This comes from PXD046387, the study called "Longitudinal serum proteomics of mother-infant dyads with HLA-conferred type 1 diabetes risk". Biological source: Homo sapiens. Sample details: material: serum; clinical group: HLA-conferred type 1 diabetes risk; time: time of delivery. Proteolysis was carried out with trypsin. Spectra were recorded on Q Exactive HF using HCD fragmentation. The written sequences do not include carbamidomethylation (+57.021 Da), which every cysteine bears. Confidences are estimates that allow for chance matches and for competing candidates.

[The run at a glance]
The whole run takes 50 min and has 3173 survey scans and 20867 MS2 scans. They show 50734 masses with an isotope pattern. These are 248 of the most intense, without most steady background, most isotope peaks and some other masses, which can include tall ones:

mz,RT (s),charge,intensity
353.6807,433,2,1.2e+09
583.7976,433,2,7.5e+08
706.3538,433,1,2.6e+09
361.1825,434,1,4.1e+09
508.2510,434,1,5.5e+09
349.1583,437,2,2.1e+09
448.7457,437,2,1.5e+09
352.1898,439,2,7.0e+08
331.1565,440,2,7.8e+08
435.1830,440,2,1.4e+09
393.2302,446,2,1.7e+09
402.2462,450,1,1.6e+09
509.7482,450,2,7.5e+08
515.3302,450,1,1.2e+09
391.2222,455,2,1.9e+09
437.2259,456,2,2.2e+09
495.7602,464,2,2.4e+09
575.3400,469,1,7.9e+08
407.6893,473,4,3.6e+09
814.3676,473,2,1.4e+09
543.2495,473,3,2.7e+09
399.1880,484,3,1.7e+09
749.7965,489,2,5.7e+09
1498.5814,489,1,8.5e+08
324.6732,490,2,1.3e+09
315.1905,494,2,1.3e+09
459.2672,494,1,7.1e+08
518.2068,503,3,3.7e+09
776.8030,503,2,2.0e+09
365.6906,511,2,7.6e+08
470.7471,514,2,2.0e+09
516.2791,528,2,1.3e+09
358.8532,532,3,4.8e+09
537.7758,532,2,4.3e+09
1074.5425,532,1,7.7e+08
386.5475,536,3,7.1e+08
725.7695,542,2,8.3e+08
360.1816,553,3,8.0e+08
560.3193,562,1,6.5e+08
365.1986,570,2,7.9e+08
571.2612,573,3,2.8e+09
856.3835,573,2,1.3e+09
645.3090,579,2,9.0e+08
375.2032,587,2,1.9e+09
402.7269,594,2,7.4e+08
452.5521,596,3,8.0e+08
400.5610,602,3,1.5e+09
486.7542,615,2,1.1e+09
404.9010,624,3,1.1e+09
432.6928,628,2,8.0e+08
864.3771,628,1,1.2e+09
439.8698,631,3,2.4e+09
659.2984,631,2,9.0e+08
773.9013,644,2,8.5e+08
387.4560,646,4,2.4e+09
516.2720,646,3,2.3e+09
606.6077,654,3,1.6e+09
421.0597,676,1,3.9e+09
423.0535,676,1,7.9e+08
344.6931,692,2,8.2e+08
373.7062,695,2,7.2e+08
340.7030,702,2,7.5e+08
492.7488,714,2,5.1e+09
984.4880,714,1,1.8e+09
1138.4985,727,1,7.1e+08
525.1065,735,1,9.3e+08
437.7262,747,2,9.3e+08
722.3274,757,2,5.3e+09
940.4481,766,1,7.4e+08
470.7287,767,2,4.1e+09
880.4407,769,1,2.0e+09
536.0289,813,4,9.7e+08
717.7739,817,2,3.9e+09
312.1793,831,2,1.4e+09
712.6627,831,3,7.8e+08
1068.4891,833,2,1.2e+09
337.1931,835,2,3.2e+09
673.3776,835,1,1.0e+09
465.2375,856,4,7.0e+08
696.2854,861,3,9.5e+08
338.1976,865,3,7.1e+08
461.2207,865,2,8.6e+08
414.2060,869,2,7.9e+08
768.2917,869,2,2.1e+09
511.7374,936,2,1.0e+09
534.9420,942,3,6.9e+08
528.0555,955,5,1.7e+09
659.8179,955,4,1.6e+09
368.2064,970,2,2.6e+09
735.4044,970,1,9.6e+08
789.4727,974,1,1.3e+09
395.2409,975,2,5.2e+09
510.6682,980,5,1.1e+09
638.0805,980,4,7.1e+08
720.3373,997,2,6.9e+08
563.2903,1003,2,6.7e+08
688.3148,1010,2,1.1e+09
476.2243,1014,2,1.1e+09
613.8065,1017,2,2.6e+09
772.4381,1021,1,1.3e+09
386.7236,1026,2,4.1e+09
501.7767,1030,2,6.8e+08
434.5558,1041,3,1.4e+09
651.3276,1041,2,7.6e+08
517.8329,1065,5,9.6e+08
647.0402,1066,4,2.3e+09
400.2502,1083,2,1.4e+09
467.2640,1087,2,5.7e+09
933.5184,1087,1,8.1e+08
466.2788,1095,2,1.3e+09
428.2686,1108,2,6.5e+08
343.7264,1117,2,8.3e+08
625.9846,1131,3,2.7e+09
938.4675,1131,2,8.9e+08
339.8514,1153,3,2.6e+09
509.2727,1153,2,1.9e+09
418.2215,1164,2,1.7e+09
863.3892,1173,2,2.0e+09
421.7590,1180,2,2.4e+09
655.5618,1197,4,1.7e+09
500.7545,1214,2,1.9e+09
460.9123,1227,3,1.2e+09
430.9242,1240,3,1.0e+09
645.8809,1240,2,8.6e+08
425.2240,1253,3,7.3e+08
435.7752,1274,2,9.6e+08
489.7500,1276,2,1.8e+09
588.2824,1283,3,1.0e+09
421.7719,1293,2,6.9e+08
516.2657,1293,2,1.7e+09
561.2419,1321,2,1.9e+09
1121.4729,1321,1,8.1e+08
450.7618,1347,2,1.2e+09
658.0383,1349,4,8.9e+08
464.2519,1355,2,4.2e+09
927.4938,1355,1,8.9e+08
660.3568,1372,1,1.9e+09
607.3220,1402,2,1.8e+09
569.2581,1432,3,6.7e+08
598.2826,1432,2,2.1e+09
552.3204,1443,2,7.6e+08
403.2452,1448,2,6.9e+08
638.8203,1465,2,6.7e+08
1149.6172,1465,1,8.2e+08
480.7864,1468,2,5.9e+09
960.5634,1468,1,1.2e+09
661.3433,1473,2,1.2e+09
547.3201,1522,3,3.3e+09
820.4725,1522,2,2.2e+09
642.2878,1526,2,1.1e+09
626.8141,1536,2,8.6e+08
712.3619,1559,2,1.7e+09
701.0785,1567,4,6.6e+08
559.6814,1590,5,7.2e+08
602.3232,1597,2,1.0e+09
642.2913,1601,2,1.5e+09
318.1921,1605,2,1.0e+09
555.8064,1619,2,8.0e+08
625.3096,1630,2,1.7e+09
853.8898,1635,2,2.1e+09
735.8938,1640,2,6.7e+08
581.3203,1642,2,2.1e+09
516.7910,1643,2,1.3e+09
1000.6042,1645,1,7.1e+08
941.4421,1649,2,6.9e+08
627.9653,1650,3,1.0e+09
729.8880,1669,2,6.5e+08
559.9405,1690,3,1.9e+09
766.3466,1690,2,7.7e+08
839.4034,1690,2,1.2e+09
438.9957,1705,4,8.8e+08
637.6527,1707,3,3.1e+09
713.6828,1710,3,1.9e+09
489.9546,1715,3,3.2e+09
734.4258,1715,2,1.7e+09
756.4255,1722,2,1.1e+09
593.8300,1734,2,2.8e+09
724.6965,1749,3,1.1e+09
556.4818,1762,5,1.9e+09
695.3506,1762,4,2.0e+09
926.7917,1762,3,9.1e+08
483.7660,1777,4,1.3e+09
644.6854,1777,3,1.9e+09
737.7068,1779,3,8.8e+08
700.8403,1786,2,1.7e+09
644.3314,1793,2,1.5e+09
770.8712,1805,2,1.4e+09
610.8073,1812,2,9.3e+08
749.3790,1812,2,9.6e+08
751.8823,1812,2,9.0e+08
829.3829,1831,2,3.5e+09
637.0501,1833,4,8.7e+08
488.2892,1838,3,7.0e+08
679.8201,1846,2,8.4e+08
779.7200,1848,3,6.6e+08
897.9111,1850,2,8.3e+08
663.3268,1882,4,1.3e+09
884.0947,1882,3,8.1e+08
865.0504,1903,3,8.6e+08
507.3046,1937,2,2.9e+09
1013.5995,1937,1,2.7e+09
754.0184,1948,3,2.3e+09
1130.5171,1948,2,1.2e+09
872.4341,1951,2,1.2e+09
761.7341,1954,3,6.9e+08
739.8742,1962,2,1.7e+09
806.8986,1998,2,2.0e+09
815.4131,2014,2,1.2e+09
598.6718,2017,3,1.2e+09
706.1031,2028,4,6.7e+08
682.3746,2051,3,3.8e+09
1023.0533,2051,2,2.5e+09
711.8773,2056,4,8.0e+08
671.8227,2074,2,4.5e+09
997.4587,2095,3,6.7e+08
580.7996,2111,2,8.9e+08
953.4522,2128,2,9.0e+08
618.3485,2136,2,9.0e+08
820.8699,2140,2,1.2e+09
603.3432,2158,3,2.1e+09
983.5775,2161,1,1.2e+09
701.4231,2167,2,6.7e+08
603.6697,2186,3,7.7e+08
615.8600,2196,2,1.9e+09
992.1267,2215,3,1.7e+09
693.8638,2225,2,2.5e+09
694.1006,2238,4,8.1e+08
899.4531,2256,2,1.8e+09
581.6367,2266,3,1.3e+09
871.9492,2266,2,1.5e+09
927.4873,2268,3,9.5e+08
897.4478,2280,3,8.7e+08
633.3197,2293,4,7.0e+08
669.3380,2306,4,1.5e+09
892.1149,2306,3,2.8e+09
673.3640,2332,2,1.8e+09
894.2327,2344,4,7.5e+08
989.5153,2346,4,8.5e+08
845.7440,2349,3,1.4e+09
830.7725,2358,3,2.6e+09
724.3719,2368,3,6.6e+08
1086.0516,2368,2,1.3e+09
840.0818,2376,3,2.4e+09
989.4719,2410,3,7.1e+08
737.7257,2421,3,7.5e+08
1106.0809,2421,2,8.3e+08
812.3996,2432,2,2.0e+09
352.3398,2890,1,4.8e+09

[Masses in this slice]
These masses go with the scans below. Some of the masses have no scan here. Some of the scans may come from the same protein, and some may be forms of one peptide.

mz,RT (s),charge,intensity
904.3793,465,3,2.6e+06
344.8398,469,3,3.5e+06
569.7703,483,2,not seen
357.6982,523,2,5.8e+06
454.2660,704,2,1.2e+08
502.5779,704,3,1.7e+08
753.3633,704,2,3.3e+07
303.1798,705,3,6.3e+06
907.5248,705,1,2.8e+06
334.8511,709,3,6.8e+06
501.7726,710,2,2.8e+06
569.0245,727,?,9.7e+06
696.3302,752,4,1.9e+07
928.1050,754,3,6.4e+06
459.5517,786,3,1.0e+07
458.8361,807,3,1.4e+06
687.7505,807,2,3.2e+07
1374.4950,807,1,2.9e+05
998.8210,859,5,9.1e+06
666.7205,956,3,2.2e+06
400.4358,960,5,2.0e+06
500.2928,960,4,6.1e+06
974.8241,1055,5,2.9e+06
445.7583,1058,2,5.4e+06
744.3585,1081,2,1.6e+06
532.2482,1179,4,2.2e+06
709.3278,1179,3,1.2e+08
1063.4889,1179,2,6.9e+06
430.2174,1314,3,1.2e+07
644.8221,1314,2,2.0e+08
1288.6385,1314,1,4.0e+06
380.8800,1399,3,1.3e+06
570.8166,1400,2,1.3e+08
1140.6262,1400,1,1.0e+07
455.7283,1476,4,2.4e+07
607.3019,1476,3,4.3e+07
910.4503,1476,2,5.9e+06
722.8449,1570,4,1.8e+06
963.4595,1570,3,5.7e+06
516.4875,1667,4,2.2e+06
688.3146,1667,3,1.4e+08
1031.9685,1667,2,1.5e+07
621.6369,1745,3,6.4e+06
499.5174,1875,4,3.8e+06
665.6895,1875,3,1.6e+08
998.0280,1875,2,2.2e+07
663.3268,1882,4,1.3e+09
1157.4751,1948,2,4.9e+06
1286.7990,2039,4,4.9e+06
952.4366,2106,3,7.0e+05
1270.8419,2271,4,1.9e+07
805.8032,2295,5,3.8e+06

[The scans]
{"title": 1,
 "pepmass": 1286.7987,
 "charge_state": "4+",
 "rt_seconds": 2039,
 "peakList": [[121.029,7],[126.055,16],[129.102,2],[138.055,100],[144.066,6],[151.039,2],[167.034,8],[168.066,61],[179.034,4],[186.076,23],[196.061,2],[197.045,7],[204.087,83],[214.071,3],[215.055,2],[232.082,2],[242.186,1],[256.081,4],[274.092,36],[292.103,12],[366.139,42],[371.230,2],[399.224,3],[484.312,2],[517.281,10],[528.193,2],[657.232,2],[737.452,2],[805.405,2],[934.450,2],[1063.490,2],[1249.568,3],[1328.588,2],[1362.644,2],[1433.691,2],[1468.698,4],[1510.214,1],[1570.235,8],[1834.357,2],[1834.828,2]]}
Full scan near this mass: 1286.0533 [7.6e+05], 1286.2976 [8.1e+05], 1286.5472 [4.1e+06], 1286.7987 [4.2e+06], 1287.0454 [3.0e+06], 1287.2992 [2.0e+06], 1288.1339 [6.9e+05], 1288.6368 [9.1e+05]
Putative peptide: LKELPGVCNETMMALWEECKPCLK, glycosylated (about 2206 Da of glycan, composition uncertain), taking the precursor as the M+2 isotope peak
Posterior probability: 0.90
Fragment ions: y1-H2O at 129.10 | ox HexNAc fragment at 138.06 | ox HexNAc fragment at 144.07 | ox HexNAc-2H2O at 168.07 | ox HexNAc-H2O at 186.08 | ox HexNAc at 204.09 | b2 at 242.19 | ox NeuAc-H2O at 274.09 | ox NeuAc at 292.10 | ox HexHexNAc at 366.14 | b3 at 371.23 | b4 at 484.31 | y4 at 517.28 | ox Hex2HexNAc at 528.19 | ox HexHexNAcNeuAc at 657.23 | b7 at 737.45 | y6 at 805.41 | y7 at 934.45 | y8 at 1063.49 | y9 at 1249.57 | y10 at 1362.64 | y11 at 1433.69 | Y0(2+) at 1468.70 | Y1(2+) at 1570.24

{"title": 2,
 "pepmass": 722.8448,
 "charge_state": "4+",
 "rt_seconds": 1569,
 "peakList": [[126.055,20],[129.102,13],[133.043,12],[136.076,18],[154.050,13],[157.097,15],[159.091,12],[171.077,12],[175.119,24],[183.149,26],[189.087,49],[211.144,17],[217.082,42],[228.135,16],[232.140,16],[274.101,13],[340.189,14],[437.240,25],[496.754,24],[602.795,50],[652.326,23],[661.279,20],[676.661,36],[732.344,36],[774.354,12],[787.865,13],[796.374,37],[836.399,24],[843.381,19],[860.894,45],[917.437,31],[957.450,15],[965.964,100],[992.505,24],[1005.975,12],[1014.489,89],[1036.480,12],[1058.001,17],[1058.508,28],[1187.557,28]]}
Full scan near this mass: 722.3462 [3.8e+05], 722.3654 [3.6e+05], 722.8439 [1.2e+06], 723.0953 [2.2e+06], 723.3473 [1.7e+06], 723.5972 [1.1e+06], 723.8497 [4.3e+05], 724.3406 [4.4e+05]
Putative peptide: SEGSSVNLSPPLEQCVPDRGQQYQGR
Posterior probability: 0.99
Fragment ions: C(cam) immonium at 133.04 | Y immonium at 136.08 | y1 at 175.12 | PL-CO internal at 183.15 | a2 at 189.09 | PL internal at 211.14 | b2 at 217.08 | NL internal at 228.14 | y2 at 232.14 | b3 at 274.10 | PLE internal at 340.19 | PPLE internal at 437.24 | y8(2+) at 496.75 | y10(2+) at 602.80 | y11(2+) at 652.33 | b7 at 661.28 | y17(3+) at 676.66 | y12(2+) at 732.34 | y13-NH3(2+) at 787.87 | y13(2+) at 796.37 | y7 at 836.40 | b9-H2O at 843.38 | y14(2+) at 860.89 | y15(2+) at 917.44 | y16-NH3(2+) at 957.45 | y16(2+) at 965.96 | y8 at 992.51 | y17-NH3(2+) at 1005.98 | y17(2+) at 1014.49 | y18(2+) at 1058.00 | y18(2+) iso1 at 1058.51 | y10-NH3 at 1187.56

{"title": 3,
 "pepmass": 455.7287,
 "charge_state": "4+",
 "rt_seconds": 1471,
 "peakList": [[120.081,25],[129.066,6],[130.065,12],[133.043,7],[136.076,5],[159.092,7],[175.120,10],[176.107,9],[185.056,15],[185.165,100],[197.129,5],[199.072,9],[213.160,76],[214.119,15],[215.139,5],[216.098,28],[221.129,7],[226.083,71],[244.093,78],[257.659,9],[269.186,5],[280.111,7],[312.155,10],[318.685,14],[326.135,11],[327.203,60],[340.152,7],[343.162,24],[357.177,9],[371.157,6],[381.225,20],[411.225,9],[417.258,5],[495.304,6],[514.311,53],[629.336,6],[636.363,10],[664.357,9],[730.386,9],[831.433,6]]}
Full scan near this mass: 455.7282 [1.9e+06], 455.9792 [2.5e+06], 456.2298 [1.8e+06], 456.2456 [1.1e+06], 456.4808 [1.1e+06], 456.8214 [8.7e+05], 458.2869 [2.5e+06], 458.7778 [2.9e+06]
Putative peptide: ELRPWCFTTDPNKR
Posterior probability: 0.90
Fragment ions: F immonium at 120.08 | C(cam) immonium at 133.04 | W immonium at 159.09 | y1 at 175.12 | a2 at 215.14 | y4(2+) at 257.66 | b3-H2O at 381.23 | y3 at 417.26 | y4 at 514.31 | y5 at 629.34 | b5-H2O at 664.36 | y6 at 730.39 | y7 at 831.43

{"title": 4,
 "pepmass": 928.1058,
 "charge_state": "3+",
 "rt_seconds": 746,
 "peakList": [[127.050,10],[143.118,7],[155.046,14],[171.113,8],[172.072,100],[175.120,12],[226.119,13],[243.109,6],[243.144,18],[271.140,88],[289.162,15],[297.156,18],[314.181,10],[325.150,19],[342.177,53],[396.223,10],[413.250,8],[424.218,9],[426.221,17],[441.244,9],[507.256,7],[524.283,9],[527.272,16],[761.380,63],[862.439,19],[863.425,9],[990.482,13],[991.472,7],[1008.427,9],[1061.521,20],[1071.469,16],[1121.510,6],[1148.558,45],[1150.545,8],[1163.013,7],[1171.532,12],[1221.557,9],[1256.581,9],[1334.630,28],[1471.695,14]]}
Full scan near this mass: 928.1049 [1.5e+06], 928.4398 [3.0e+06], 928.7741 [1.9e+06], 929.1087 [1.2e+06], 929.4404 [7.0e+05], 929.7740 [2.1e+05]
Putative peptide: GNVAVTVSGHTCQHWSAQTPHTHNR
Posterior probability: 0.99
Fragment ions: VA-CO internal at 143.12 | b2-NH3 at 155.05 | VA internal at 171.11 | b2 at 172.07 | y1 at 175.12 | a3 at 243.14 | b3 at 271.14 | y2 at 289.16 | a4 at 314.18 | b4-NH3 at 325.15 | b4 at 342.18 | a5 at 413.25 | b5-NH3 at 424.22 | y3 at 426.22 | b5 at 441.24 | b6-H2O at 524.28 | y4 at 527.27 | y6 at 761.38 | y7 at 862.44 | y8 at 990.48 | y9 at 1061.52 | y18(2+) at 1071.47 | y10 at 1148.56 | y20-NH3(2+) at 1163.01 | y20(2+) at 1171.53 | y22(2+) at 1256.58 | y11 at 1334.63 | y12 at 1471.70

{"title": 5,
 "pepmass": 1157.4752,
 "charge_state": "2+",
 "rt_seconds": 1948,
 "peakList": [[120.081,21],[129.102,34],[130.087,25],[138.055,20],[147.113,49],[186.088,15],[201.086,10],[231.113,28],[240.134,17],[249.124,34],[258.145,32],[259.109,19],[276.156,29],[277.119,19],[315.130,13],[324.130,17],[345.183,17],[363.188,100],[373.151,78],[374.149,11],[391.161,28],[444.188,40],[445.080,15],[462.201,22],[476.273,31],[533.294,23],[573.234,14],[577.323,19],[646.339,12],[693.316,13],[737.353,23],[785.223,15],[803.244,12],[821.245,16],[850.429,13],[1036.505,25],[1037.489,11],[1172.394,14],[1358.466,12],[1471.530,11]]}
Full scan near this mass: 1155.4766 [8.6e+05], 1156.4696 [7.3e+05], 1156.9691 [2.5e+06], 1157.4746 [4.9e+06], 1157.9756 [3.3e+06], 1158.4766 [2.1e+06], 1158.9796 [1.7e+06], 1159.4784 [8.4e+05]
Putative peptide: not identified

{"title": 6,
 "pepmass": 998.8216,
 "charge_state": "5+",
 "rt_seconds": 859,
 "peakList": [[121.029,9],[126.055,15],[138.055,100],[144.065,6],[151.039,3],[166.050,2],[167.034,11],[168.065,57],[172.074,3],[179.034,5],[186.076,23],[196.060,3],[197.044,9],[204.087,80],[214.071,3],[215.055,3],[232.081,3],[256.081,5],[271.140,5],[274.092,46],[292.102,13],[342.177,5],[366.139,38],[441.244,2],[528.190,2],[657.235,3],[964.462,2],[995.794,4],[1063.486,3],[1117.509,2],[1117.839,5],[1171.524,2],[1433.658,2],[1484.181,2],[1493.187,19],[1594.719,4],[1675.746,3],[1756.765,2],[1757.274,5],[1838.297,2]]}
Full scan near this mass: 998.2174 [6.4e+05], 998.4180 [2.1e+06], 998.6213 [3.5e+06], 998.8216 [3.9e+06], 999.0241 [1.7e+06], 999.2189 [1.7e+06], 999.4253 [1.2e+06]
Putative peptide: no reliable match

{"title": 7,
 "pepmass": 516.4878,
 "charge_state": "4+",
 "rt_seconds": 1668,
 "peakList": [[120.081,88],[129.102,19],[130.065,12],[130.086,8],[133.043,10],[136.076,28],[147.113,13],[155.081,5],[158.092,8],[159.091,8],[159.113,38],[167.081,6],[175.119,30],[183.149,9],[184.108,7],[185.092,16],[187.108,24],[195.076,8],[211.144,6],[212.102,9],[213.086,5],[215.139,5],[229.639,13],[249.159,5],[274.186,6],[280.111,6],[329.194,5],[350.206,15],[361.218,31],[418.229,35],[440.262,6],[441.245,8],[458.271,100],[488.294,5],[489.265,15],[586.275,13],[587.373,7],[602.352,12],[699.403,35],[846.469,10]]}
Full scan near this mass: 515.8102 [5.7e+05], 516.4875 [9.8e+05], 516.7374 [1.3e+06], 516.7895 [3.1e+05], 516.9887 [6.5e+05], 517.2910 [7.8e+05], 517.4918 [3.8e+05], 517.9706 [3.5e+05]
Putative peptide: NPDADKGPWCFTTDPSVR
Posterior probability: 0.90
Fragment ions: F immonium at 120.08 | C(cam) immonium at 133.04 | GP internal at 155.08 | y1-NH3 at 158.09 | W immonium at 159.09 | SV-CO internal at 159.11 | PS-H2O internal at 167.08 | y1 at 175.12 | a2 at 184.11 | PS internal at 185.09 | SV internal at 187.11 | b2-NH3 at 195.08 | b2 at 212.10 | PD internal at 213.09 | y4(2+) at 229.64 | y2 at 274.19 | y3 at 361.22 | y4-H2O at 440.26 | y4-NH3 at 441.25 | y4 at 458.27

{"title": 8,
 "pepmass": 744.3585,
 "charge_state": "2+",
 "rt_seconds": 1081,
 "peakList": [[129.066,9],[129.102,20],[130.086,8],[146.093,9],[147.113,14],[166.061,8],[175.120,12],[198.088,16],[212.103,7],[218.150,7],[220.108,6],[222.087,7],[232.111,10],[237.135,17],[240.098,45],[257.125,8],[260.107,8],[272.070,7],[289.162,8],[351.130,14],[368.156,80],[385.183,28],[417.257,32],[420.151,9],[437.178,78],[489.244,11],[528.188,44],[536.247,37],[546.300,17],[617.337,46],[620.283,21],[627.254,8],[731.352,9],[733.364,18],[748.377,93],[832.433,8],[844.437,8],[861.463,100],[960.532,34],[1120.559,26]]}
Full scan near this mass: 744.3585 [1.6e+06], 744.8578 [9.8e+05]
Putative peptide: [-18.0106]-EQQCVIMAENRK
Posterior probability: 0.75
Lower-ranked matches: something else - 0.25
Fragment ions: y1-H2O at 129.10 | y1-NH3 at 130.09 | y1 at 147.11 | a2 at 212.10 | b2-H2O at 222.09 | CV-CO internal at 232.11 | b2 at 240.10 | QQ internal at 257.13 | CV internal at 260.11 | b3-NH3 at 351.13 | b3 at 368.16 | y3 at 417.26 | b4 at 528.19 | y4 at 546.30 | y5 at 617.34 | b5 at 627.25 | y6-NH3 at 731.35 | y6 at 748.38 | y7-NH3 at 844.44 | y7 at 861.46 | y8 at 960.53 | y9 at 1120.56

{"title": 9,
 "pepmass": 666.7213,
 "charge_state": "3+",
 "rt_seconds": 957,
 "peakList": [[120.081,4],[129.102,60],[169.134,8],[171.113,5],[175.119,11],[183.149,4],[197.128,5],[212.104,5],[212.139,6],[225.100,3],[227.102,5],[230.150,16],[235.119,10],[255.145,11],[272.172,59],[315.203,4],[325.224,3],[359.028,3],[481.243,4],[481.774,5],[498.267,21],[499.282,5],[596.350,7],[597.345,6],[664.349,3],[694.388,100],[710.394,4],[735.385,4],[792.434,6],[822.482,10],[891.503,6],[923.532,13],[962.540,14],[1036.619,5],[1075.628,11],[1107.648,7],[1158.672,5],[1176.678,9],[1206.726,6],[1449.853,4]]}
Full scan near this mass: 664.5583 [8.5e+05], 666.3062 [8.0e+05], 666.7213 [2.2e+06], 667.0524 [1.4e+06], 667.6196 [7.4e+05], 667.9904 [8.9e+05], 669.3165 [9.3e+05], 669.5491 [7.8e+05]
Putative peptide: KVSPHSGVVALTKPVPEPR
Posterior probability: 0.99
Fragment ions: PV-CO internal at 169.13 | VA internal at 171.11 | y1 at 175.12 | PV internal at 197.13 | TK-H2O internal at 212.14 | HS internal at 225.10 | PE internal at 227.10 | TK internal at 230.15 | PH internal at 235.12 | y2-NH3 at 255.15 | y2 at 272.17 | b3 at 315.20 | KPV internal at 325.22 | y4-NH3 at 481.24 | b10(2+) at 481.77 | y4 at 498.27 | y5 at 597.35 | y6 at 694.39 | b8 at 792.43 | y7 at 822.48 | b9 at 891.50 | y8 at 923.53 | b10 at 962.54 | y9 at 1036.62 | b11 at 1075.63 | y10 at 1107.65 | b12-H2O at 1158.67 | b12 at 1176.68 | y11 at 1206.73 | y14 at 1449.85

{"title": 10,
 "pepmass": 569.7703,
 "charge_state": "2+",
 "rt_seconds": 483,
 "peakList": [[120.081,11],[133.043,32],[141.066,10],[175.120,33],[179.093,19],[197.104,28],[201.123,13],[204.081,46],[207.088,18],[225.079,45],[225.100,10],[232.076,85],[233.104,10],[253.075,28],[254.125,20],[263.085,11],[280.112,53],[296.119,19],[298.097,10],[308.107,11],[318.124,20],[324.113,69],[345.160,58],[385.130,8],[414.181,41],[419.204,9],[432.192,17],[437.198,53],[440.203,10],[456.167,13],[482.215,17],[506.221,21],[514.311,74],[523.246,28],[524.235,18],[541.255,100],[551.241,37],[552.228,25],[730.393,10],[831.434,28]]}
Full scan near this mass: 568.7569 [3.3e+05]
Relative to scan 3, this peptide measures about 681.36 Da lighter. The peaks in common include that scan's y1, y4, y6 and y7.
Putative peptide: CFTTDPNKR
Posterior probability: 0.98
Fragment ions: F immonium at 120.08 | a1 at 133.04 | y1 at 175.12 | a2 at 280.11 | b2 at 308.11 | y4 at 514.31 | y6 at 730.39 | y7 at 831.43

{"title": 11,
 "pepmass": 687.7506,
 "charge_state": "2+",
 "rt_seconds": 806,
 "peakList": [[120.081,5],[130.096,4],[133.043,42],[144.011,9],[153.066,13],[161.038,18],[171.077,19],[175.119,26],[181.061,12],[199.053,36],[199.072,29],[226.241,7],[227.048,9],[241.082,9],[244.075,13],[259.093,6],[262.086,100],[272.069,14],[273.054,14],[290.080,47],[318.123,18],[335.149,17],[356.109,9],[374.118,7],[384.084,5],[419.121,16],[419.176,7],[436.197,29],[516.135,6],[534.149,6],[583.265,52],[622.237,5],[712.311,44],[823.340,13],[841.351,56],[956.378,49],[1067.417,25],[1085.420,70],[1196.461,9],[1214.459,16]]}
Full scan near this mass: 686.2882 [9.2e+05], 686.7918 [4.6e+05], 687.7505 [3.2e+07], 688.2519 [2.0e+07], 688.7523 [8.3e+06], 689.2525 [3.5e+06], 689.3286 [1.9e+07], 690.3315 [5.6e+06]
Putative peptide: CEEDEEFTCR
Posterior probability: 0.99
Fragment ions: F immonium at 120.08 | a1 at 133.04 | y1 at 175.12 | EE-H2O internal at 241.08 | EE internal at 259.09 | a2 at 262.09 | b2-H2O at 272.07 | b2 at 290.08 | y2-NH3 at 318.12 | y2 at 335.15 | EED-H2O internal at 356.11 | EED internal at 374.12 | b3 at 419.12 | y3 at 436.20 | b4-H2O at 516.14 | b4 at 534.15 | y4 at 583.27 | y5 at 712.31 | y6-H2O at 823.34 | y6 at 841.35 | y7 at 956.38 | y8-H2O at 1067.42 | y8 at 1085.42 | y9-H2O at 1196.46 | y9 at 1214.46

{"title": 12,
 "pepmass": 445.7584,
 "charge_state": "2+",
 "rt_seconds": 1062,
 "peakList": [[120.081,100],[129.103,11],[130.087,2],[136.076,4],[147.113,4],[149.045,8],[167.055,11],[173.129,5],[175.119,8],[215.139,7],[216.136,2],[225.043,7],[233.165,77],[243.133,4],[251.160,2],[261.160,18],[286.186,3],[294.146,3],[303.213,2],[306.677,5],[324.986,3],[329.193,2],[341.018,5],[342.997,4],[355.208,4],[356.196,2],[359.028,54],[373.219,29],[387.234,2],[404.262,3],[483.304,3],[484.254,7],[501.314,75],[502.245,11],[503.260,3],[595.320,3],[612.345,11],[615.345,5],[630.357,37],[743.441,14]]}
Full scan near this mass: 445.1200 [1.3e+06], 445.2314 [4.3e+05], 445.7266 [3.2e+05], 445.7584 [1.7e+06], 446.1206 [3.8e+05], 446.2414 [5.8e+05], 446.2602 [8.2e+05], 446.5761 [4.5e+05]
Putative peptide: FLEPTRK
Posterior probability: 0.99
Fragment ions: F immonium at 120.08 | y1-H2O at 129.10 | y1-NH3 at 130.09 | y1 at 147.11 | LE-CO internal at 215.14 | a2 at 233.17 | LE internal at 243.13 | y4(2+) at 251.16 | b2 at 261.16 | y2-NH3 at 286.19 | y2 at 303.21 | y5-H2O(2+) at 306.68 | PTR internal at 355.21 | y3-NH3 at 387.23 | y3 at 404.26 | y4-H2O at 483.30 | EPTR internal at 484.25 | y4 at 501.31 | y5-H2O at 612.35 | y5 at 630.36 | y6 at 743.44

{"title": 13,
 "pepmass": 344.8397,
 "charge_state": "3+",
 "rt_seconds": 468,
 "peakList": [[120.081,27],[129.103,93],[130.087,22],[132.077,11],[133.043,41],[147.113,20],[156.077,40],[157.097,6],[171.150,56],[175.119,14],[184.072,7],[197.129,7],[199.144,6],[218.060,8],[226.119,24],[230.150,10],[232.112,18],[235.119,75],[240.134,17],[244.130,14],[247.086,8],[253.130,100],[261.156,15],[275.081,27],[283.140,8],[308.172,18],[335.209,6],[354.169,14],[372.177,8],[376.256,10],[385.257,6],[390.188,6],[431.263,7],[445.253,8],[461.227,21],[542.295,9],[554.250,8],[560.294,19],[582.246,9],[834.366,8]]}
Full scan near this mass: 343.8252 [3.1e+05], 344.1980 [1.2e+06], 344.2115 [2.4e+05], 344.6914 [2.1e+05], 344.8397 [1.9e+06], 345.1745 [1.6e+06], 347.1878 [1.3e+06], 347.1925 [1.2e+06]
Putative peptide: VVGGCVAHPH
Posterior probability: 0.99
Fragment ions: C(cam) immonium at 133.04 | y1 at 156.08 | a2 at 171.15 | b2 at 199.14 | y2-H2O at 235.12 | y2 at 253.13 | GGC internal at 275.08 | VAH internal at 308.17 | y3-H2O at 372.18 | y3 at 390.19 | y4 at 461.23 | y5 at 560.29 | y8 at 834.37

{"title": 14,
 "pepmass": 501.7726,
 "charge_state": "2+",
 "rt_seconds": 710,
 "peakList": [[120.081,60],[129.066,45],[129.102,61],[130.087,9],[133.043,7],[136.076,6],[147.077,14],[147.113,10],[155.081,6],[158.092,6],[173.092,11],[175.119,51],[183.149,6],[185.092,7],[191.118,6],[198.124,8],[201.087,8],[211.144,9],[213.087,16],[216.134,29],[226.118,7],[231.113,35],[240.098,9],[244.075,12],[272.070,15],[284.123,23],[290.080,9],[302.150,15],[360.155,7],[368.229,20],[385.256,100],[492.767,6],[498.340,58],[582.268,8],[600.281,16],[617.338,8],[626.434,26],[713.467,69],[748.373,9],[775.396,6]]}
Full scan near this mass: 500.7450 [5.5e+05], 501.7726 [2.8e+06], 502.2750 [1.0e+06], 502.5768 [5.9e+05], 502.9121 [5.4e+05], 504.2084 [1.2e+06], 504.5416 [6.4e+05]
Putative peptide: ECSKLPLR
Posterior probability: 0.99
Fragment ions: C(cam) immonium at 133.04 | y1-NH3 at 158.09 | y1 at 175.12 | LP-CO internal at 183.15 | SK-H2O internal at 198.12 | LP internal at 211.14 | SK internal at 216.13 | b2-H2O at 272.07 | b2 at 290.08 | y3-NH3 at 368.23 | y3 at 385.26 | precursor-H2O(2+) at 492.77 | y4 at 498.34 | b5-H2O at 600.28 | y5 at 626.43 | y6 at 713.47

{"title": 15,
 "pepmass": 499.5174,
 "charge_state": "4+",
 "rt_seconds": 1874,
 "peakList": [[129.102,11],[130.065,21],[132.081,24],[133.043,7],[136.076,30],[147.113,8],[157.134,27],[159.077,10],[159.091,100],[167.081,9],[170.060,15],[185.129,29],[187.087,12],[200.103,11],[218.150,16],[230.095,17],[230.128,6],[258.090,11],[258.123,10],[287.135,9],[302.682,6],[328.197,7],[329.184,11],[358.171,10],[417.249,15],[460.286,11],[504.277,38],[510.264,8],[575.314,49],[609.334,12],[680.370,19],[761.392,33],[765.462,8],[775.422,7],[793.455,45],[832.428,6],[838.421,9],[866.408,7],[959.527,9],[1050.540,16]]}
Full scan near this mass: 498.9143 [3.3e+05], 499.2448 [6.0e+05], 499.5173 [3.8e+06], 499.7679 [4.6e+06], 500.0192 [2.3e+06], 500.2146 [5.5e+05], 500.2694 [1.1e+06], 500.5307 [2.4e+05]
Putative peptide: LAVTTHGLPCLAWASAQAK
Posterior probability: 0.99
Fragment ions: y1-H2O at 129.10 | C(cam) immonium at 133.04 | y1 at 147.11 | a2 at 157.13 | AS internal at 159.08 | W immonium at 159.09 | b2 at 185.13 | AQ internal at 200.10 | y2 at 218.15 | PC-CO internal at 230.10 | AW-CO internal at 230.13 | PC internal at 258.09 | AW internal at 258.12 | SAQ internal at 287.14 | y3-H2O at 328.20 | y3-NH3 at 329.18 | ASAQ internal at 358.17 | y4 at 417.25 | y5 at 504.28 | y6 at 575.31 | b7 at 680.37 | y7 at 761.39 | a8 at 765.46 | b8 at 793.46 | y8 at 832.43 | b10 at 1050.54

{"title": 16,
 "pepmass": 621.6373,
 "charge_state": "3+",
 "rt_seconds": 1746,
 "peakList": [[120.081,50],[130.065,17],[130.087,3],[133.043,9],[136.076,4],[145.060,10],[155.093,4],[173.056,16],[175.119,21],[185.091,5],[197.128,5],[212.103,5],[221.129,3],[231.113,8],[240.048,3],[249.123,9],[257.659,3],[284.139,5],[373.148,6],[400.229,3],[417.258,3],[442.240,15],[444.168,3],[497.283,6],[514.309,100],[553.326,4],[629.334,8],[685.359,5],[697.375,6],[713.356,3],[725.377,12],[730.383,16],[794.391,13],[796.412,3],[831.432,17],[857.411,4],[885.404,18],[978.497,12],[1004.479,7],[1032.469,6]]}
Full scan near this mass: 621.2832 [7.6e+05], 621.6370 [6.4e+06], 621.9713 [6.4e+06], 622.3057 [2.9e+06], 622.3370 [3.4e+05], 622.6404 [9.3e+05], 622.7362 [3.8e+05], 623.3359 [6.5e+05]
Compared with scan 3, this peptide measures about 43.00 Da heavier. Recurring here: that scan's y1, y3, y4, y4(2+), y5, y6 and y7.
Putative peptide: [+43.0058]-ELRPWCFTTDPNKR
Posterior probability: 0.90
Fragment ions: F immonium at 120.08 | C(cam) immonium at 133.04 | a1 at 145.06 | b1 at 173.06 | y1 at 175.12 | PN internal at 212.10 | FT-CO internal at 221.13 | FT-H2O internal at 231.11 | FT internal at 249.12 | y4(2+) at 257.66 | PW internal at 284.14 | y3-NH3 at 400.23 | y3 at 417.26 | b3 at 442.24 | PWC internal at 444.17 | y4-NH3 at 497.28 | y4 at 514.31 | LRPW internal at 553.33 | y5 at 629.33 | a5 at 697.38 | y6-NH3 at 713.36 | b5 at 725.38 | y6 at 730.38 | y7 at 831.43 | a6 at 857.41 | b6 at 885.40 | y8 at 978.50 | a7 at 1004.48 | b7 at 1032.47

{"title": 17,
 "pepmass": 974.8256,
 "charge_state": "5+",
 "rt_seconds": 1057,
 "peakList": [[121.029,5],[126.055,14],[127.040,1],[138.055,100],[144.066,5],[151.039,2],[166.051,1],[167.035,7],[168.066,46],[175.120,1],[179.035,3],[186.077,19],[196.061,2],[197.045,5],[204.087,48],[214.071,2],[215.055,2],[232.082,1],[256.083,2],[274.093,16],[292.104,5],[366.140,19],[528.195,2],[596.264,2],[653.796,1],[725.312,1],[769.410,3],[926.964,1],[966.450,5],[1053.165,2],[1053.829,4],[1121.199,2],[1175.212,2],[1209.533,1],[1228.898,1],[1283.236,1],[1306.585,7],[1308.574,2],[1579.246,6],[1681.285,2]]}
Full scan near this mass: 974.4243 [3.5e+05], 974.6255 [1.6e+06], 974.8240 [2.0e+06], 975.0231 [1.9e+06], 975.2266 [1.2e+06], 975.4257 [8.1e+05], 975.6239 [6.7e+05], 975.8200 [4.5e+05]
Putative peptide: none found

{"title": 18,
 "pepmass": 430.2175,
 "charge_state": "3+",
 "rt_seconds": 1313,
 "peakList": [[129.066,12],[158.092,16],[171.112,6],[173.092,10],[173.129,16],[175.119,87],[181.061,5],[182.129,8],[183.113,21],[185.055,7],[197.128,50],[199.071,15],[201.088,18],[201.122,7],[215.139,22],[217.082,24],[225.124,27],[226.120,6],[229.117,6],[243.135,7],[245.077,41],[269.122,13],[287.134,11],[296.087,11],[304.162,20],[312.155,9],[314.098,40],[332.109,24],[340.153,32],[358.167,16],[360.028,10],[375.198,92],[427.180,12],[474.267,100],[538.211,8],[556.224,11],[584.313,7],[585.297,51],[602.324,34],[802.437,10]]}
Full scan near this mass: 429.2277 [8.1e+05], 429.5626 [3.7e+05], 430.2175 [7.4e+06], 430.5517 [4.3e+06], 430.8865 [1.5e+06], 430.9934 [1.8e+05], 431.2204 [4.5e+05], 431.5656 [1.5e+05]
Putative peptide: ELDESLQVAER
Posterior probability: 0.99
Fragment ions: y1-NH3 at 158.09 | VA internal at 171.11 | AE-CO internal at 173.09 | SL-CO internal at 173.13 | y1 at 175.12 | SL-H2O internal at 183.11 | ES-H2O internal at 199.07 | AE internal at 201.09 | SL internal at 201.12 | a2 at 215.14 | ES internal at 217.08 | b2-H2O at 225.12 | LD internal at 229.12 | b2 at 243.14 | DE internal at 245.08 | y2-NH3 at 287.13 | y2 at 304.16 | DES-H2O internal at 314.10 | DES internal at 332.11 | b3-H2O at 340.15 | y3 at 375.20 | y4 at 474.27 | b5-H2O at 556.22 | y5-H2O at 584.31 | y5-NH3 at 585.30 | y5 at 602.32 | y7 at 802.44

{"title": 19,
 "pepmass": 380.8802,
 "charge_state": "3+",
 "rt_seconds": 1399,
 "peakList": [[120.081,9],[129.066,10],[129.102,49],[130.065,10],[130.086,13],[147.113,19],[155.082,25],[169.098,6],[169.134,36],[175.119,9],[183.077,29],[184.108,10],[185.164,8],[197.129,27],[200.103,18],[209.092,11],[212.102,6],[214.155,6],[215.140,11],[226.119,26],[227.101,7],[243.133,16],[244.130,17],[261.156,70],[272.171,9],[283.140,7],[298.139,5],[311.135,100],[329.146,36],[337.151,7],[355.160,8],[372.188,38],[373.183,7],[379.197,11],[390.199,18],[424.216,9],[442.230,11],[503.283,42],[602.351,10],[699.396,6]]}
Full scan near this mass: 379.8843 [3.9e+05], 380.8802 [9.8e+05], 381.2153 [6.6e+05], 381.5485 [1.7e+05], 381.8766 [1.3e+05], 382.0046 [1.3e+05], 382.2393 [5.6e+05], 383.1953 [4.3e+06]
Putative peptide: EAQLPVIENK
Posterior probability: 0.99
Fragment ions: y1-H2O at 129.10 | y1-NH3 at 130.09 | y1 at 147.11 | PV-CO internal at 169.13 | b2-H2O at 183.08 | PV internal at 197.13 | AQ internal at 200.10 | IE-CO internal at 215.14 | IE internal at 243.13 | y2-NH3 at 244.13 | y2 at 261.16 | b3-H2O at 311.14 | b3 at 329.15 | y3-H2O at 372.19 | y3 at 390.20 | b4-H2O at 424.22 | b4 at 442.23 | y4 at 503.28 | y5 at 602.35

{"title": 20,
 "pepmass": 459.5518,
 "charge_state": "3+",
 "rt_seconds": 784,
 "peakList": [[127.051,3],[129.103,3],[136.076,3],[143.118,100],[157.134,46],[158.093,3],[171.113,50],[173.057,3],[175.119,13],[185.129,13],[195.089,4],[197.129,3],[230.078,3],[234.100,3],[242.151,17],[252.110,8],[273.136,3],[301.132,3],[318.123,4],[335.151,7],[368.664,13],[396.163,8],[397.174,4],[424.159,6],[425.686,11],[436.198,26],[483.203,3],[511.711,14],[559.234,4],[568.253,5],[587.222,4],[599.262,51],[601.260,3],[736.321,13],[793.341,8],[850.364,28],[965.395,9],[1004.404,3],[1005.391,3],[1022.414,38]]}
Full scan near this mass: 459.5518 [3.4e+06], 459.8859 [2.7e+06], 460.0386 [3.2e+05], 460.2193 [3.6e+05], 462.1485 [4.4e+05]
Putative peptide: AVALGDGGHYTCR
Posterior probability: 0.99
Fragment ions: Y immonium at 136.08 | a2 at 143.12 | AL-CO internal at 157.13 | y1-NH3 at 158.09 | b2 at 171.11 | GD internal at 173.06 | y1 at 175.12 | AL internal at 185.13 | GH internal at 195.09 | GDG internal at 230.08 | b3 at 242.15 | GGH internal at 252.11 | HY-CO internal at 273.14 | HY internal at 301.13 | y2-NH3 at 318.12 | y2 at 335.15 | y5(2+) at 368.66 | y6(2+) at 397.17 | y7(2+) at 425.69 | y3 at 436.20 | y8(2+) at 483.20 | y9(2+) at 511.71 | y10(2+) at 568.25 | y4 at 599.26 | y5 at 736.32 | y6 at 793.34 | y7 at 850.36 | y8 at 965.40 | y9-H2O at 1004.40 | y9-NH3 at 1005.39 | y9 at 1022.41

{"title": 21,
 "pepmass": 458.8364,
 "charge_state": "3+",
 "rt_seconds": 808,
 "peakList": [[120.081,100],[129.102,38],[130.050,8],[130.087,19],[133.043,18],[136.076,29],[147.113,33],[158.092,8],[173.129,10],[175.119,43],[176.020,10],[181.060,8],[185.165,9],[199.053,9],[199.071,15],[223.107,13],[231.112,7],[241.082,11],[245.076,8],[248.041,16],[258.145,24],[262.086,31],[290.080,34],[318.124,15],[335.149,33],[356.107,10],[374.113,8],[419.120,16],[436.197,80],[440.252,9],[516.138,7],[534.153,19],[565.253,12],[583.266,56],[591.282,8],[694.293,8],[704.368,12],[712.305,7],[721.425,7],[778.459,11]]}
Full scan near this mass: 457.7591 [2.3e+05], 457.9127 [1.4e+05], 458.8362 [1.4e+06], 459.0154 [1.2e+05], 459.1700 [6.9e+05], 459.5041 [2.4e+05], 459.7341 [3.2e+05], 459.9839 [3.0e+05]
Same neutral mass as scan 11, at another charge and at about the same time. The peaks in common include scan 11's b2, b3, b4, y1, y2, y3, y4 and y5.
Putative peptide: CEEDEEFTCR
Posterior probability: 0.99
Fragment ions: F immonium at 120.08 | a1 at 133.04 | y1-NH3 at 158.09 | y1 at 175.12 | ED internal at 245.08 | a2 at 262.09 | b2 at 290.08 | y2-NH3 at 318.12 | y2 at 335.15 | b3 at 419.12 | y3 at 436.20 | b4-H2O at 516.14 | b4 at 534.15 | y4-H2O at 565.25 | y4 at 583.27 | y5-H2O at 694.29 | y5 at 712.31

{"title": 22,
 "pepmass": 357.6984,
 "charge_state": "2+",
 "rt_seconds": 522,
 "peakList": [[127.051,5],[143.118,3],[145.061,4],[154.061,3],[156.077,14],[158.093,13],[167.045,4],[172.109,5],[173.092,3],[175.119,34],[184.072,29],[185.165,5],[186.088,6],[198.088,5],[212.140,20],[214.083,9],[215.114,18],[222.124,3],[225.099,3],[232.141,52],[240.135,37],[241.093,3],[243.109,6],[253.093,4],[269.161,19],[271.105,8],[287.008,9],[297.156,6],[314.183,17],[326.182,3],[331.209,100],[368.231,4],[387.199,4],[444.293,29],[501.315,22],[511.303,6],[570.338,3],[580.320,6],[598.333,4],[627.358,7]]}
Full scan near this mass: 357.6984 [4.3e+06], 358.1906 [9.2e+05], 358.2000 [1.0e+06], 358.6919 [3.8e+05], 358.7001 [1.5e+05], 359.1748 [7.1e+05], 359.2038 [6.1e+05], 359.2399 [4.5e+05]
Putative peptide: SGS[-18.0106]GLVGR
Posterior probability: 0.80
Lower-ranked matches: S[-18.0106]GSGLVGR - 0.05
The peaks do not settle the modification site.
Fragment ions under the best match: b2-H2O at 127.05 | b2 at 145.06 | y1-NH3 at 158.09 | y1 at 175.12 | GS[-18.0106]G internal at 184.07 | a3 at 186.09 | b3 at 214.08 | y2-NH3 at 215.11 | S[-18.0106]GL-H2O internal at 222.12 | y2 at 232.14 | S[-18.0106]GL internal at 240.14 | a4 at 243.11 | b4-H2O at 253.09 | b4 at 271.11 | GS[-18.0106]GL internal at 297.16 | y7(2+) at 314.18 | y3 at 331.21 | y4 at 444.29 | y5 at 501.32 | y6 at 570.34 | y7 at 627.36

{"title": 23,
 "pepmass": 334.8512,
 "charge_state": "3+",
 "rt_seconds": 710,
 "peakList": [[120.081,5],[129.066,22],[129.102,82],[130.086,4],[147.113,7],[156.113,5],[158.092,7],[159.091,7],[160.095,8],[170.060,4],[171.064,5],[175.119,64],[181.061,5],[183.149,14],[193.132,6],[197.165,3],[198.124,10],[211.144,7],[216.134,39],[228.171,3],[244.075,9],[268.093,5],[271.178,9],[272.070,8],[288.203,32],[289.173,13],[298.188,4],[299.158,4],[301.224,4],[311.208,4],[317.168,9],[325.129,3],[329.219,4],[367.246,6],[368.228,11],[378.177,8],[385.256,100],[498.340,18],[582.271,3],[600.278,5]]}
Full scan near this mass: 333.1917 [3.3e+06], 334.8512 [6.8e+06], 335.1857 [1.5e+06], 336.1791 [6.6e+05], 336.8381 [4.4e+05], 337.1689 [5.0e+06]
The same neutral mass as scan 14, in a different charge state and at about the same time. Recurring here: scan 14's y1, y3 and y4.
Putative peptide: ECSKLPLR
Posterior probability: 0.99
Fragment ions: y1-NH3 at 158.09 | y1 at 175.12 | LP-CO internal at 183.15 | y3(2+) at 193.13 | SK-H2O internal at 198.12 | LP internal at 211.14 | SK internal at 216.13 | y2-NH3 at 271.18 | b2-H2O at 272.07 | y2 at 288.20 | SKL-H2O internal at 311.21 | SKL internal at 329.22 | y3-H2O at 367.25 | y3-NH3 at 368.23 | y3 at 385.26 | y4 at 498.34 | b5-H2O at 600.28

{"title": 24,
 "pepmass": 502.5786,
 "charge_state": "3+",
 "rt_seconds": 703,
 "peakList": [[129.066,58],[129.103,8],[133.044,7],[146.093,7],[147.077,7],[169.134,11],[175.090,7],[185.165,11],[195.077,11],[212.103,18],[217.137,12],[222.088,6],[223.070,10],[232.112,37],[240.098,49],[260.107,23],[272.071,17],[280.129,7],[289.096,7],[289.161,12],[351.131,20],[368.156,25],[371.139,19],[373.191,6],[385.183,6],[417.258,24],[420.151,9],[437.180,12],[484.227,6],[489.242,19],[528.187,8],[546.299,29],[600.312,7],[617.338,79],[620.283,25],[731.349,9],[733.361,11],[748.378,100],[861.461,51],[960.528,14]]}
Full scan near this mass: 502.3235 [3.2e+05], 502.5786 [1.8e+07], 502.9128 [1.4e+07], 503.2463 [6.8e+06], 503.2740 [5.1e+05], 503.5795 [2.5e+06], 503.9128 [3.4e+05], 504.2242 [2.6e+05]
Putative peptide: EQQCVIMAENRK
Posterior probability: 0.99
Fragment ions: y1-H2O at 129.10 | C(cam) immonium at 133.04 | CV-CO internal at 232.11 | b2-H2O at 240.10 | CV internal at 260.11 | QC internal at 289.10 | b3-H2O at 368.16 | CVI internal at 373.19 | y3 at 417.26 | b4-H2O at 528.19 | y4 at 546.30 | y5-NH3 at 600.31 | y5 at 617.34 | y6-NH3 at 731.35 | y6 at 748.38 | y7 at 861.46 | y8 at 960.53

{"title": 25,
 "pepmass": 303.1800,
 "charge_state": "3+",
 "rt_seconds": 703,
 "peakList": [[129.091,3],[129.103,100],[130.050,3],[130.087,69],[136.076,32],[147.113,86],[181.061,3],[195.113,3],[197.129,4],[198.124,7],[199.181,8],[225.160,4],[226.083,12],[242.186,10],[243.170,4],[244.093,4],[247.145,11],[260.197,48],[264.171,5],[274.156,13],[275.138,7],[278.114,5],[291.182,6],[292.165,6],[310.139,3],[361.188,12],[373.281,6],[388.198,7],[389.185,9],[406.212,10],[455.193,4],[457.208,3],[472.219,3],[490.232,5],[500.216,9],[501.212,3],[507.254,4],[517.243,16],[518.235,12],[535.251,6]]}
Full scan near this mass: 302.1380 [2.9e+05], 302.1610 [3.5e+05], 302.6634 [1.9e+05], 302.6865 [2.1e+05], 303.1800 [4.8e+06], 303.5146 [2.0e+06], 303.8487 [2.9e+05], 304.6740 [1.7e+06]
Putative peptide: KYNELLK
Posterior probability: 0.98
Fragment ions: y1-H2O at 129.10 | y1-NH3 at 130.09 | Y immonium at 136.08 | y1 at 147.11 | NE-H2O internal at 226.08 | y2-H2O at 242.19 | y2-NH3 at 243.17 | NE internal at 244.09 | y2 at 260.20 | a2 at 264.17 | b2-H2O at 274.16 | b2-NH3 at 275.14 | YN internal at 278.11 | b2 at 292.17 | y3 at 373.28 | b3-H2O at 388.20 | b3-NH3 at 389.19 | b3 at 406.21 | a4 at 507.25 | b4-H2O at 517.24 | b4 at 535.25

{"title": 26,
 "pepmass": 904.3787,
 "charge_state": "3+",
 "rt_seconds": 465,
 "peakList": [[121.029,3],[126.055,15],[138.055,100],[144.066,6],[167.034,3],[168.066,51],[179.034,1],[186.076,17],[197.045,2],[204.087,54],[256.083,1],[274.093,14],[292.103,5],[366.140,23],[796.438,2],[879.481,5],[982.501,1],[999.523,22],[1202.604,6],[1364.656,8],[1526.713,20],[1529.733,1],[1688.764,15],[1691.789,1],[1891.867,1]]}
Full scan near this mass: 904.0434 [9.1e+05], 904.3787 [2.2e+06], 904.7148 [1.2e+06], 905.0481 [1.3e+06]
Putative peptide: no confident match

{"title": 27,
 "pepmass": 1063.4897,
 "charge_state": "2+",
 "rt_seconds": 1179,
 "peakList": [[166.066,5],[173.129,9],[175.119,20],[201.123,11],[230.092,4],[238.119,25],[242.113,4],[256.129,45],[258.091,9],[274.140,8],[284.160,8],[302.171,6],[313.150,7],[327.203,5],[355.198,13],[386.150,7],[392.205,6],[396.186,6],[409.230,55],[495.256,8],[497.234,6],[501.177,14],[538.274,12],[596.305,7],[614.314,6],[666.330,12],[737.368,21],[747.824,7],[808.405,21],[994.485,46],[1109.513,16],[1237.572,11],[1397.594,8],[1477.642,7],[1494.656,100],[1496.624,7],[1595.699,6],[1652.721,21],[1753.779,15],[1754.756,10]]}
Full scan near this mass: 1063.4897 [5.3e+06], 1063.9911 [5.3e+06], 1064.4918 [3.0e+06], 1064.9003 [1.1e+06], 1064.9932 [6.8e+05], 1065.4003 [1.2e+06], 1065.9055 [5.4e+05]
Putative peptide: ATTVTGTPCQDWAAQEPHR
Posterior probability: 0.99
Fragment ions: TV-CO internal at 173.13 | y1 at 175.12 | TV internal at 201.12 | b3-H2O at 256.13 | PC internal at 258.09 | b3 at 274.14 | TTV-H2O internal at 284.16 | TTV internal at 302.17 | b4-H2O at 355.20 | PCQ internal at 386.15 | y3-NH3 at 392.21 | y3 at 409.23 | PCQD internal at 501.18 | y4 at 538.27 | b7-H2O at 614.31 | y5 at 666.33 | y6 at 737.37 | y12(2+) at 747.82 | y7 at 808.41 | y8 at 994.49 | y9 at 1109.51 | y10 at 1237.57 | y11 at 1397.59 | y12 at 1494.66 | y13 at 1595.70 | y14 at 1652.72 | y15 at 1753.78

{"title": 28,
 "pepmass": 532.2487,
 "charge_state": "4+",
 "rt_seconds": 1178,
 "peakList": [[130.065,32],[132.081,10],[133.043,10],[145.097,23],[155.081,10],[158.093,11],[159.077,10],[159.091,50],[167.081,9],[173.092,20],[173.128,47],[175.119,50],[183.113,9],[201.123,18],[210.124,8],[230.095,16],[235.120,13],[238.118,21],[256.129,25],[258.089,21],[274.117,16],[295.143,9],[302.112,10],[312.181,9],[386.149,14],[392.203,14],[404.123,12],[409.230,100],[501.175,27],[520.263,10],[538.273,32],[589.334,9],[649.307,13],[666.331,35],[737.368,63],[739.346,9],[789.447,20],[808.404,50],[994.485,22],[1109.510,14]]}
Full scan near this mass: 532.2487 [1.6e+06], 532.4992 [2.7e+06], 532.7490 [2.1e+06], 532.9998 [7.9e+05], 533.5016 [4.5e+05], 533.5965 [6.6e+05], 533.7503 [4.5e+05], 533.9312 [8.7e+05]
Same neutral mass as scan 27, at another charge and at about the same time. The peaks in common include that scan's y1, y3, y4, y5, y6, y7, y8 and y9.
Putative peptide: ATTVTGTPCQDWAAQEPHR
Posterior probability: 0.99
Fragment ions: C(cam) immonium at 133.04 | a2 at 145.10 | b2-H2O at 155.08 | y1-NH3 at 158.09 | TG internal at 159.08 | W immonium at 159.09 | b2 at 173.09 | TV-CO internal at 173.13 | y1 at 175.12 | TV-H2O internal at 183.11 | TV internal at 201.12 | PC-CO internal at 230.10 | PH internal at 235.12 | b3-H2O at 256.13 | PC internal at 258.09 | DW-CO internal at 274.12 | DW internal at 302.11 | y2 at 312.18 | PCQ internal at 386.15 | y3-NH3 at 392.20 | CQD internal at 404.12 | y3 at 409.23 | PCQD internal at 501.18 | y4-H2O at 520.26 | y4 at 538.27 | y5-NH3 at 649.31 | y5 at 666.33 | y6 at 737.37 | y7 at 808.40 | y8 at 994.49 | y9 at 1109.51

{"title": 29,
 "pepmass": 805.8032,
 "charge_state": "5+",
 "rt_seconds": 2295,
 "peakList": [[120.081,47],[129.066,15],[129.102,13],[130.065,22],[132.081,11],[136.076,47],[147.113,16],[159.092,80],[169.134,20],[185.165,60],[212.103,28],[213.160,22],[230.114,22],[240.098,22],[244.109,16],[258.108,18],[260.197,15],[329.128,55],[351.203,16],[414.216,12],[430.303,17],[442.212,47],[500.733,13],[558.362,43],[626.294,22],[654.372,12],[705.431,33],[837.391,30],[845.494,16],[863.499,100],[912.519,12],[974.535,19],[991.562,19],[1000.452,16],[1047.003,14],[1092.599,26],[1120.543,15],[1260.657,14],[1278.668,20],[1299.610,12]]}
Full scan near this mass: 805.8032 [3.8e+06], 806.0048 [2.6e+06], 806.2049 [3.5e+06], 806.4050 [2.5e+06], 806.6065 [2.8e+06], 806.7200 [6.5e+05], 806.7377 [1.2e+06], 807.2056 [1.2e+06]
Putative peptide: VIPACLPSPNYVVADRTECFITGWGETQGTFGAGLLK
Posterior probability: 0.90
Fragment ions: F immonium at 120.08 | GA internal at 129.07 | y1-H2O at 129.10 | Y immonium at 136.08 | y1 at 147.11 | W immonium at 159.09 | a2 at 185.17 | PN internal at 212.10 | b2 at 213.16 | TQ internal at 230.11 | GW internal at 244.11 | y2 at 260.20 | PAC internal at 329.13 | y4 at 430.30 | IPAC internal at 442.21 | y6 at 558.36 | PACLPS internal at 626.29 | b6 at 654.37 | y7 at 705.43 | y9-H2O at 845.49 | y9 at 863.50 | y10-NH3 at 974.54 | y10 at 991.56 | y11 at 1092.60 | y13-H2O at 1260.66 | y13 at 1278.67 | y24-NH3(2+) at 1299.61

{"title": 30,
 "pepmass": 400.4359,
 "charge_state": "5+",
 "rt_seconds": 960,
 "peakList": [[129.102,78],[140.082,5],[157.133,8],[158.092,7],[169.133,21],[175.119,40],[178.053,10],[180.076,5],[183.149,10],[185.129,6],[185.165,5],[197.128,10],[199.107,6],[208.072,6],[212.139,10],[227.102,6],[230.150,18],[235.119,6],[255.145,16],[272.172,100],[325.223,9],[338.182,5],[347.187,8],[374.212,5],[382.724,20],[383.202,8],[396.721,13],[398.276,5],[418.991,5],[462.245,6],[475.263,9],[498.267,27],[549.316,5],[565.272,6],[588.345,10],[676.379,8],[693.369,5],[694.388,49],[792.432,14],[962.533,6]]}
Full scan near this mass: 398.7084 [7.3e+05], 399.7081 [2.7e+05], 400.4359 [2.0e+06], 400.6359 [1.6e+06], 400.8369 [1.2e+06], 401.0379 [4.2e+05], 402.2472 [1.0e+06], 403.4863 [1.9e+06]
The same neutral mass as scan 9, at another charge and at about the same time. Shared peaks include that scan's b8, b10, y1, y2, y4 and y6.
Putative peptide: KVSPHSGVVALTKPVPEPR
Posterior probability: 0.90
Fragment ions: AL-CO internal at 157.13 | y1-NH3 at 158.09 | PV-CO internal at 169.13 | y1 at 175.12 | AL internal at 185.13 | PV internal at 197.13 | PE-CO internal at 199.11 | TK-H2O internal at 212.14 | PE internal at 227.10 | TK internal at 230.15 | PH internal at 235.12 | y2-NH3 at 255.15 | y2 at 272.17 | KPV internal at 325.22 | b7-H2O(2+) at 338.18 | b7(2+) at 347.19 | y3-H2O at 383.20 | b8(2+) at 396.72 | y4 at 498.27 | b5 at 549.32 | y6-H2O at 676.38 | b7 at 693.37 | y6 at 694.39 | b8 at 792.43 | b10 at 962.53

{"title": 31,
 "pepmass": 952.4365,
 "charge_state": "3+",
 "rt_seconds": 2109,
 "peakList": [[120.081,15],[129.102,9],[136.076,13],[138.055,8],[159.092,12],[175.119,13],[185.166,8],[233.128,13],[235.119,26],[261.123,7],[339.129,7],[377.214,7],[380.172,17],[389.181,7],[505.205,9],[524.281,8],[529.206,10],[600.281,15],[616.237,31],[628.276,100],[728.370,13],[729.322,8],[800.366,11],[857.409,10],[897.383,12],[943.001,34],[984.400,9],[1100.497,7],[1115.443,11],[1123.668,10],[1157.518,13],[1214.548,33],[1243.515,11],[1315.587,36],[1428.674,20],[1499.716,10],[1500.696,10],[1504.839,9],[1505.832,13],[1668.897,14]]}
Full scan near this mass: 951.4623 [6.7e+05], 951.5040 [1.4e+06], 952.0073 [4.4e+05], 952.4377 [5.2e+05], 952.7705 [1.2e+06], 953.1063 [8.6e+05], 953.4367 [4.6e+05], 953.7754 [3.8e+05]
Putative peptide: M[+15.9949]GPS[-18.0106]SAVPGDSMQLAITGGNEEGFFTTR
Posterior probability: 0.30
Lower-ranked matches: M[+15.9949]GPSS[-18.0106]AVPGDSMQLAITGGNEEGFFTTR - 0.30; M[+15.9949]GPSSAVPGD[-18.0106]SMQLAITGGNEEGFFTTR - 0.25; something else - 0.15
The peaks do not settle the modification site.
Fragment ions under the best match: F immonium at 120.08 | y1 at 175.12 | y3 at 377.21 | y4 at 524.28 | b6 at 529.21 | a7 at 600.28 | PGDSMQ internal at 616.24 | b7 at 628.28 | y6 at 728.37 | y7 at 857.41 | b10 at 897.38 | b11 at 984.40 | y9 at 1100.50 | b12 at 1115.44 | y10 at 1157.52 | y11 at 1214.55 | b13 at 1243.52 | y12 at 1315.59 | y13 at 1428.67 | y14 at 1499.72

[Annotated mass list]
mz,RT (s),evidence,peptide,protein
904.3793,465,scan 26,unknown,-
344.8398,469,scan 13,VVGGCVAHPH,PLG
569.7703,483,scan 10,CFTTDPNKR,PLG
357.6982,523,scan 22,SGS[-18.0106]GLVGR (site uncertain),CLU
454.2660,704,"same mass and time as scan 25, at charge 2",KYNELLK,CLU
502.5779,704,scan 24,EQQCVIMAENRK,PLG (or a close relative)
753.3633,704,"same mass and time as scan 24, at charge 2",EQQCVIMAENRK,PLG (or a close relative)
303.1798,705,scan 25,KYNELLK,CLU
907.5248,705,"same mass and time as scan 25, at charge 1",KYNELLK,CLU
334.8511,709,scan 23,ECSKLPLR,FBLN1
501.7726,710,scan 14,ECSKLPLR,FBLN1
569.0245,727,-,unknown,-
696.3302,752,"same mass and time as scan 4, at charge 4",GNVAVTVSGHTCQHWSAQTPHTHNR,PLG
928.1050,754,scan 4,GNVAVTVSGHTCQHWSAQTPHTHNR,PLG
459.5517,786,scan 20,AVALGDGGHYTCR,A1BG
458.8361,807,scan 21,CEEDEEFTCR,PLG
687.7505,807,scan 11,CEEDEEFTCR,PLG
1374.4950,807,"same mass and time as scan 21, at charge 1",CEEDEEFTCR,PLG
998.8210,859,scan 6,unknown,-
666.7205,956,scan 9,KVSPHSGVVALTKPVPEPR,FBLN1
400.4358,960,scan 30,KVSPHSGVVALTKPVPEPR,FBLN1
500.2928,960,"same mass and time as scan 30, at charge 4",KVSPHSGVVALTKPVPEPR,FBLN1
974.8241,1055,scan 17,unknown,-
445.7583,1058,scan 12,FLEPTRK,PLG
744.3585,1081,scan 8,[-18.0106]-EQQCVIMAENRK (uncertain),"PLG (or a close relative), if the peptide is right"
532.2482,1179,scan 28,ATTVTGTPCQDWAAQEPHR,PLG
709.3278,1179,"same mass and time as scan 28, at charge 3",ATTVTGTPCQDWAAQEPHR,PLG
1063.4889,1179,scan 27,ATTVTGTPCQDWAAQEPHR,PLG
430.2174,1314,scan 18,ELDESLQVAER,CLU
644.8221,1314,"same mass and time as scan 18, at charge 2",ELDESLQVAER,CLU
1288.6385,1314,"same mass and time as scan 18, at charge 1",ELDESLQVAER,CLU
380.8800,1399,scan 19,EAQLPVIENK,PLG
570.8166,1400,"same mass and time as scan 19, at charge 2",EAQLPVIENK,PLG
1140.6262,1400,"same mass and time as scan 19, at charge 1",EAQLPVIENK,PLG
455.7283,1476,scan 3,ELRPWCFTTDPNKR,PLG
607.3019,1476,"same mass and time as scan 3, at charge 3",ELRPWCFTTDPNKR,PLG
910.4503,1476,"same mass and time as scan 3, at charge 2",ELRPWCFTTDPNKR,PLG
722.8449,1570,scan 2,SEGSSVNLSPPLEQCVPDRGQQYQGR,F2
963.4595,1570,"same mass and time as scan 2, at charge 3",SEGSSVNLSPPLEQCVPDRGQQYQGR,F2
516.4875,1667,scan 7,NPDADKGPWCFTTDPSVR,PLG
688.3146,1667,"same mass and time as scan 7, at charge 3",NPDADKGPWCFTTDPSVR,PLG
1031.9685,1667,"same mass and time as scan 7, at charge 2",NPDADKGPWCFTTDPSVR,PLG
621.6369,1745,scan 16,[+43.0058]-ELRPWCFTTDPNKR,PLG
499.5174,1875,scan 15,LAVTTHGLPCLAWASAQAK,F2
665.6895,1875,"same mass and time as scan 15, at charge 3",LAVTTHGLPCLAWASAQAK,F2
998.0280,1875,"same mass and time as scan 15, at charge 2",LAVTTHGLPCLAWASAQAK,F2
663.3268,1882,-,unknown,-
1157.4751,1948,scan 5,unknown,-
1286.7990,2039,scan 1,"LKELPGVCNETMMALWEECKPCLK with an N-glycan of about 2206 Da, composition not settled, taking the precursor as the M+2 isotope peak",CLU
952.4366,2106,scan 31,M[+15.9949]GPS[-18.0106]SAVPGDSMQLAITGGNEEGFFTTR (only a guess),"FBLN1, if the peptide is right"
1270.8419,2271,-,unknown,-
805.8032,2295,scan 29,VIPACLPSPNYVVADRTECFITGWGETQGTFGAGLLK,PLG

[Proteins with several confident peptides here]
- Scans 1, 18, 22 and 25: 4 peptides of Clusterin (CLU, P10909). These scans cover residues 95-118, 131-138, 326-336 and 340-346 of its 449 residues.
- Scans 2 and 15: 2 peptides of Prothrombin (F2, P00734). These scans cover residues 199-243 of its 622 residues.
- Scans 3, 4, 7, 10, 11, 12, 13, 16, 19, 21, 24, 27, 28 and 29: 11 peptides of Plasminogen (PLG, P00747). These scans cover residues 53-62, 70-81, 240-253, 285-309, 428-445, 494-512, 581-590, 658-664 and 681-727 of its 810 residues. 1 of the peptides could also come from a close relative. Scan 8 may belong here too.
- Scans 9, 14, 23 and 30: 2 peptides of Isoform C of Fibulin-1 (FBLN1, P23142-4). These scans cover residues 578-585 and 634-652 of its 683 residues. Scan 31 may belong here too.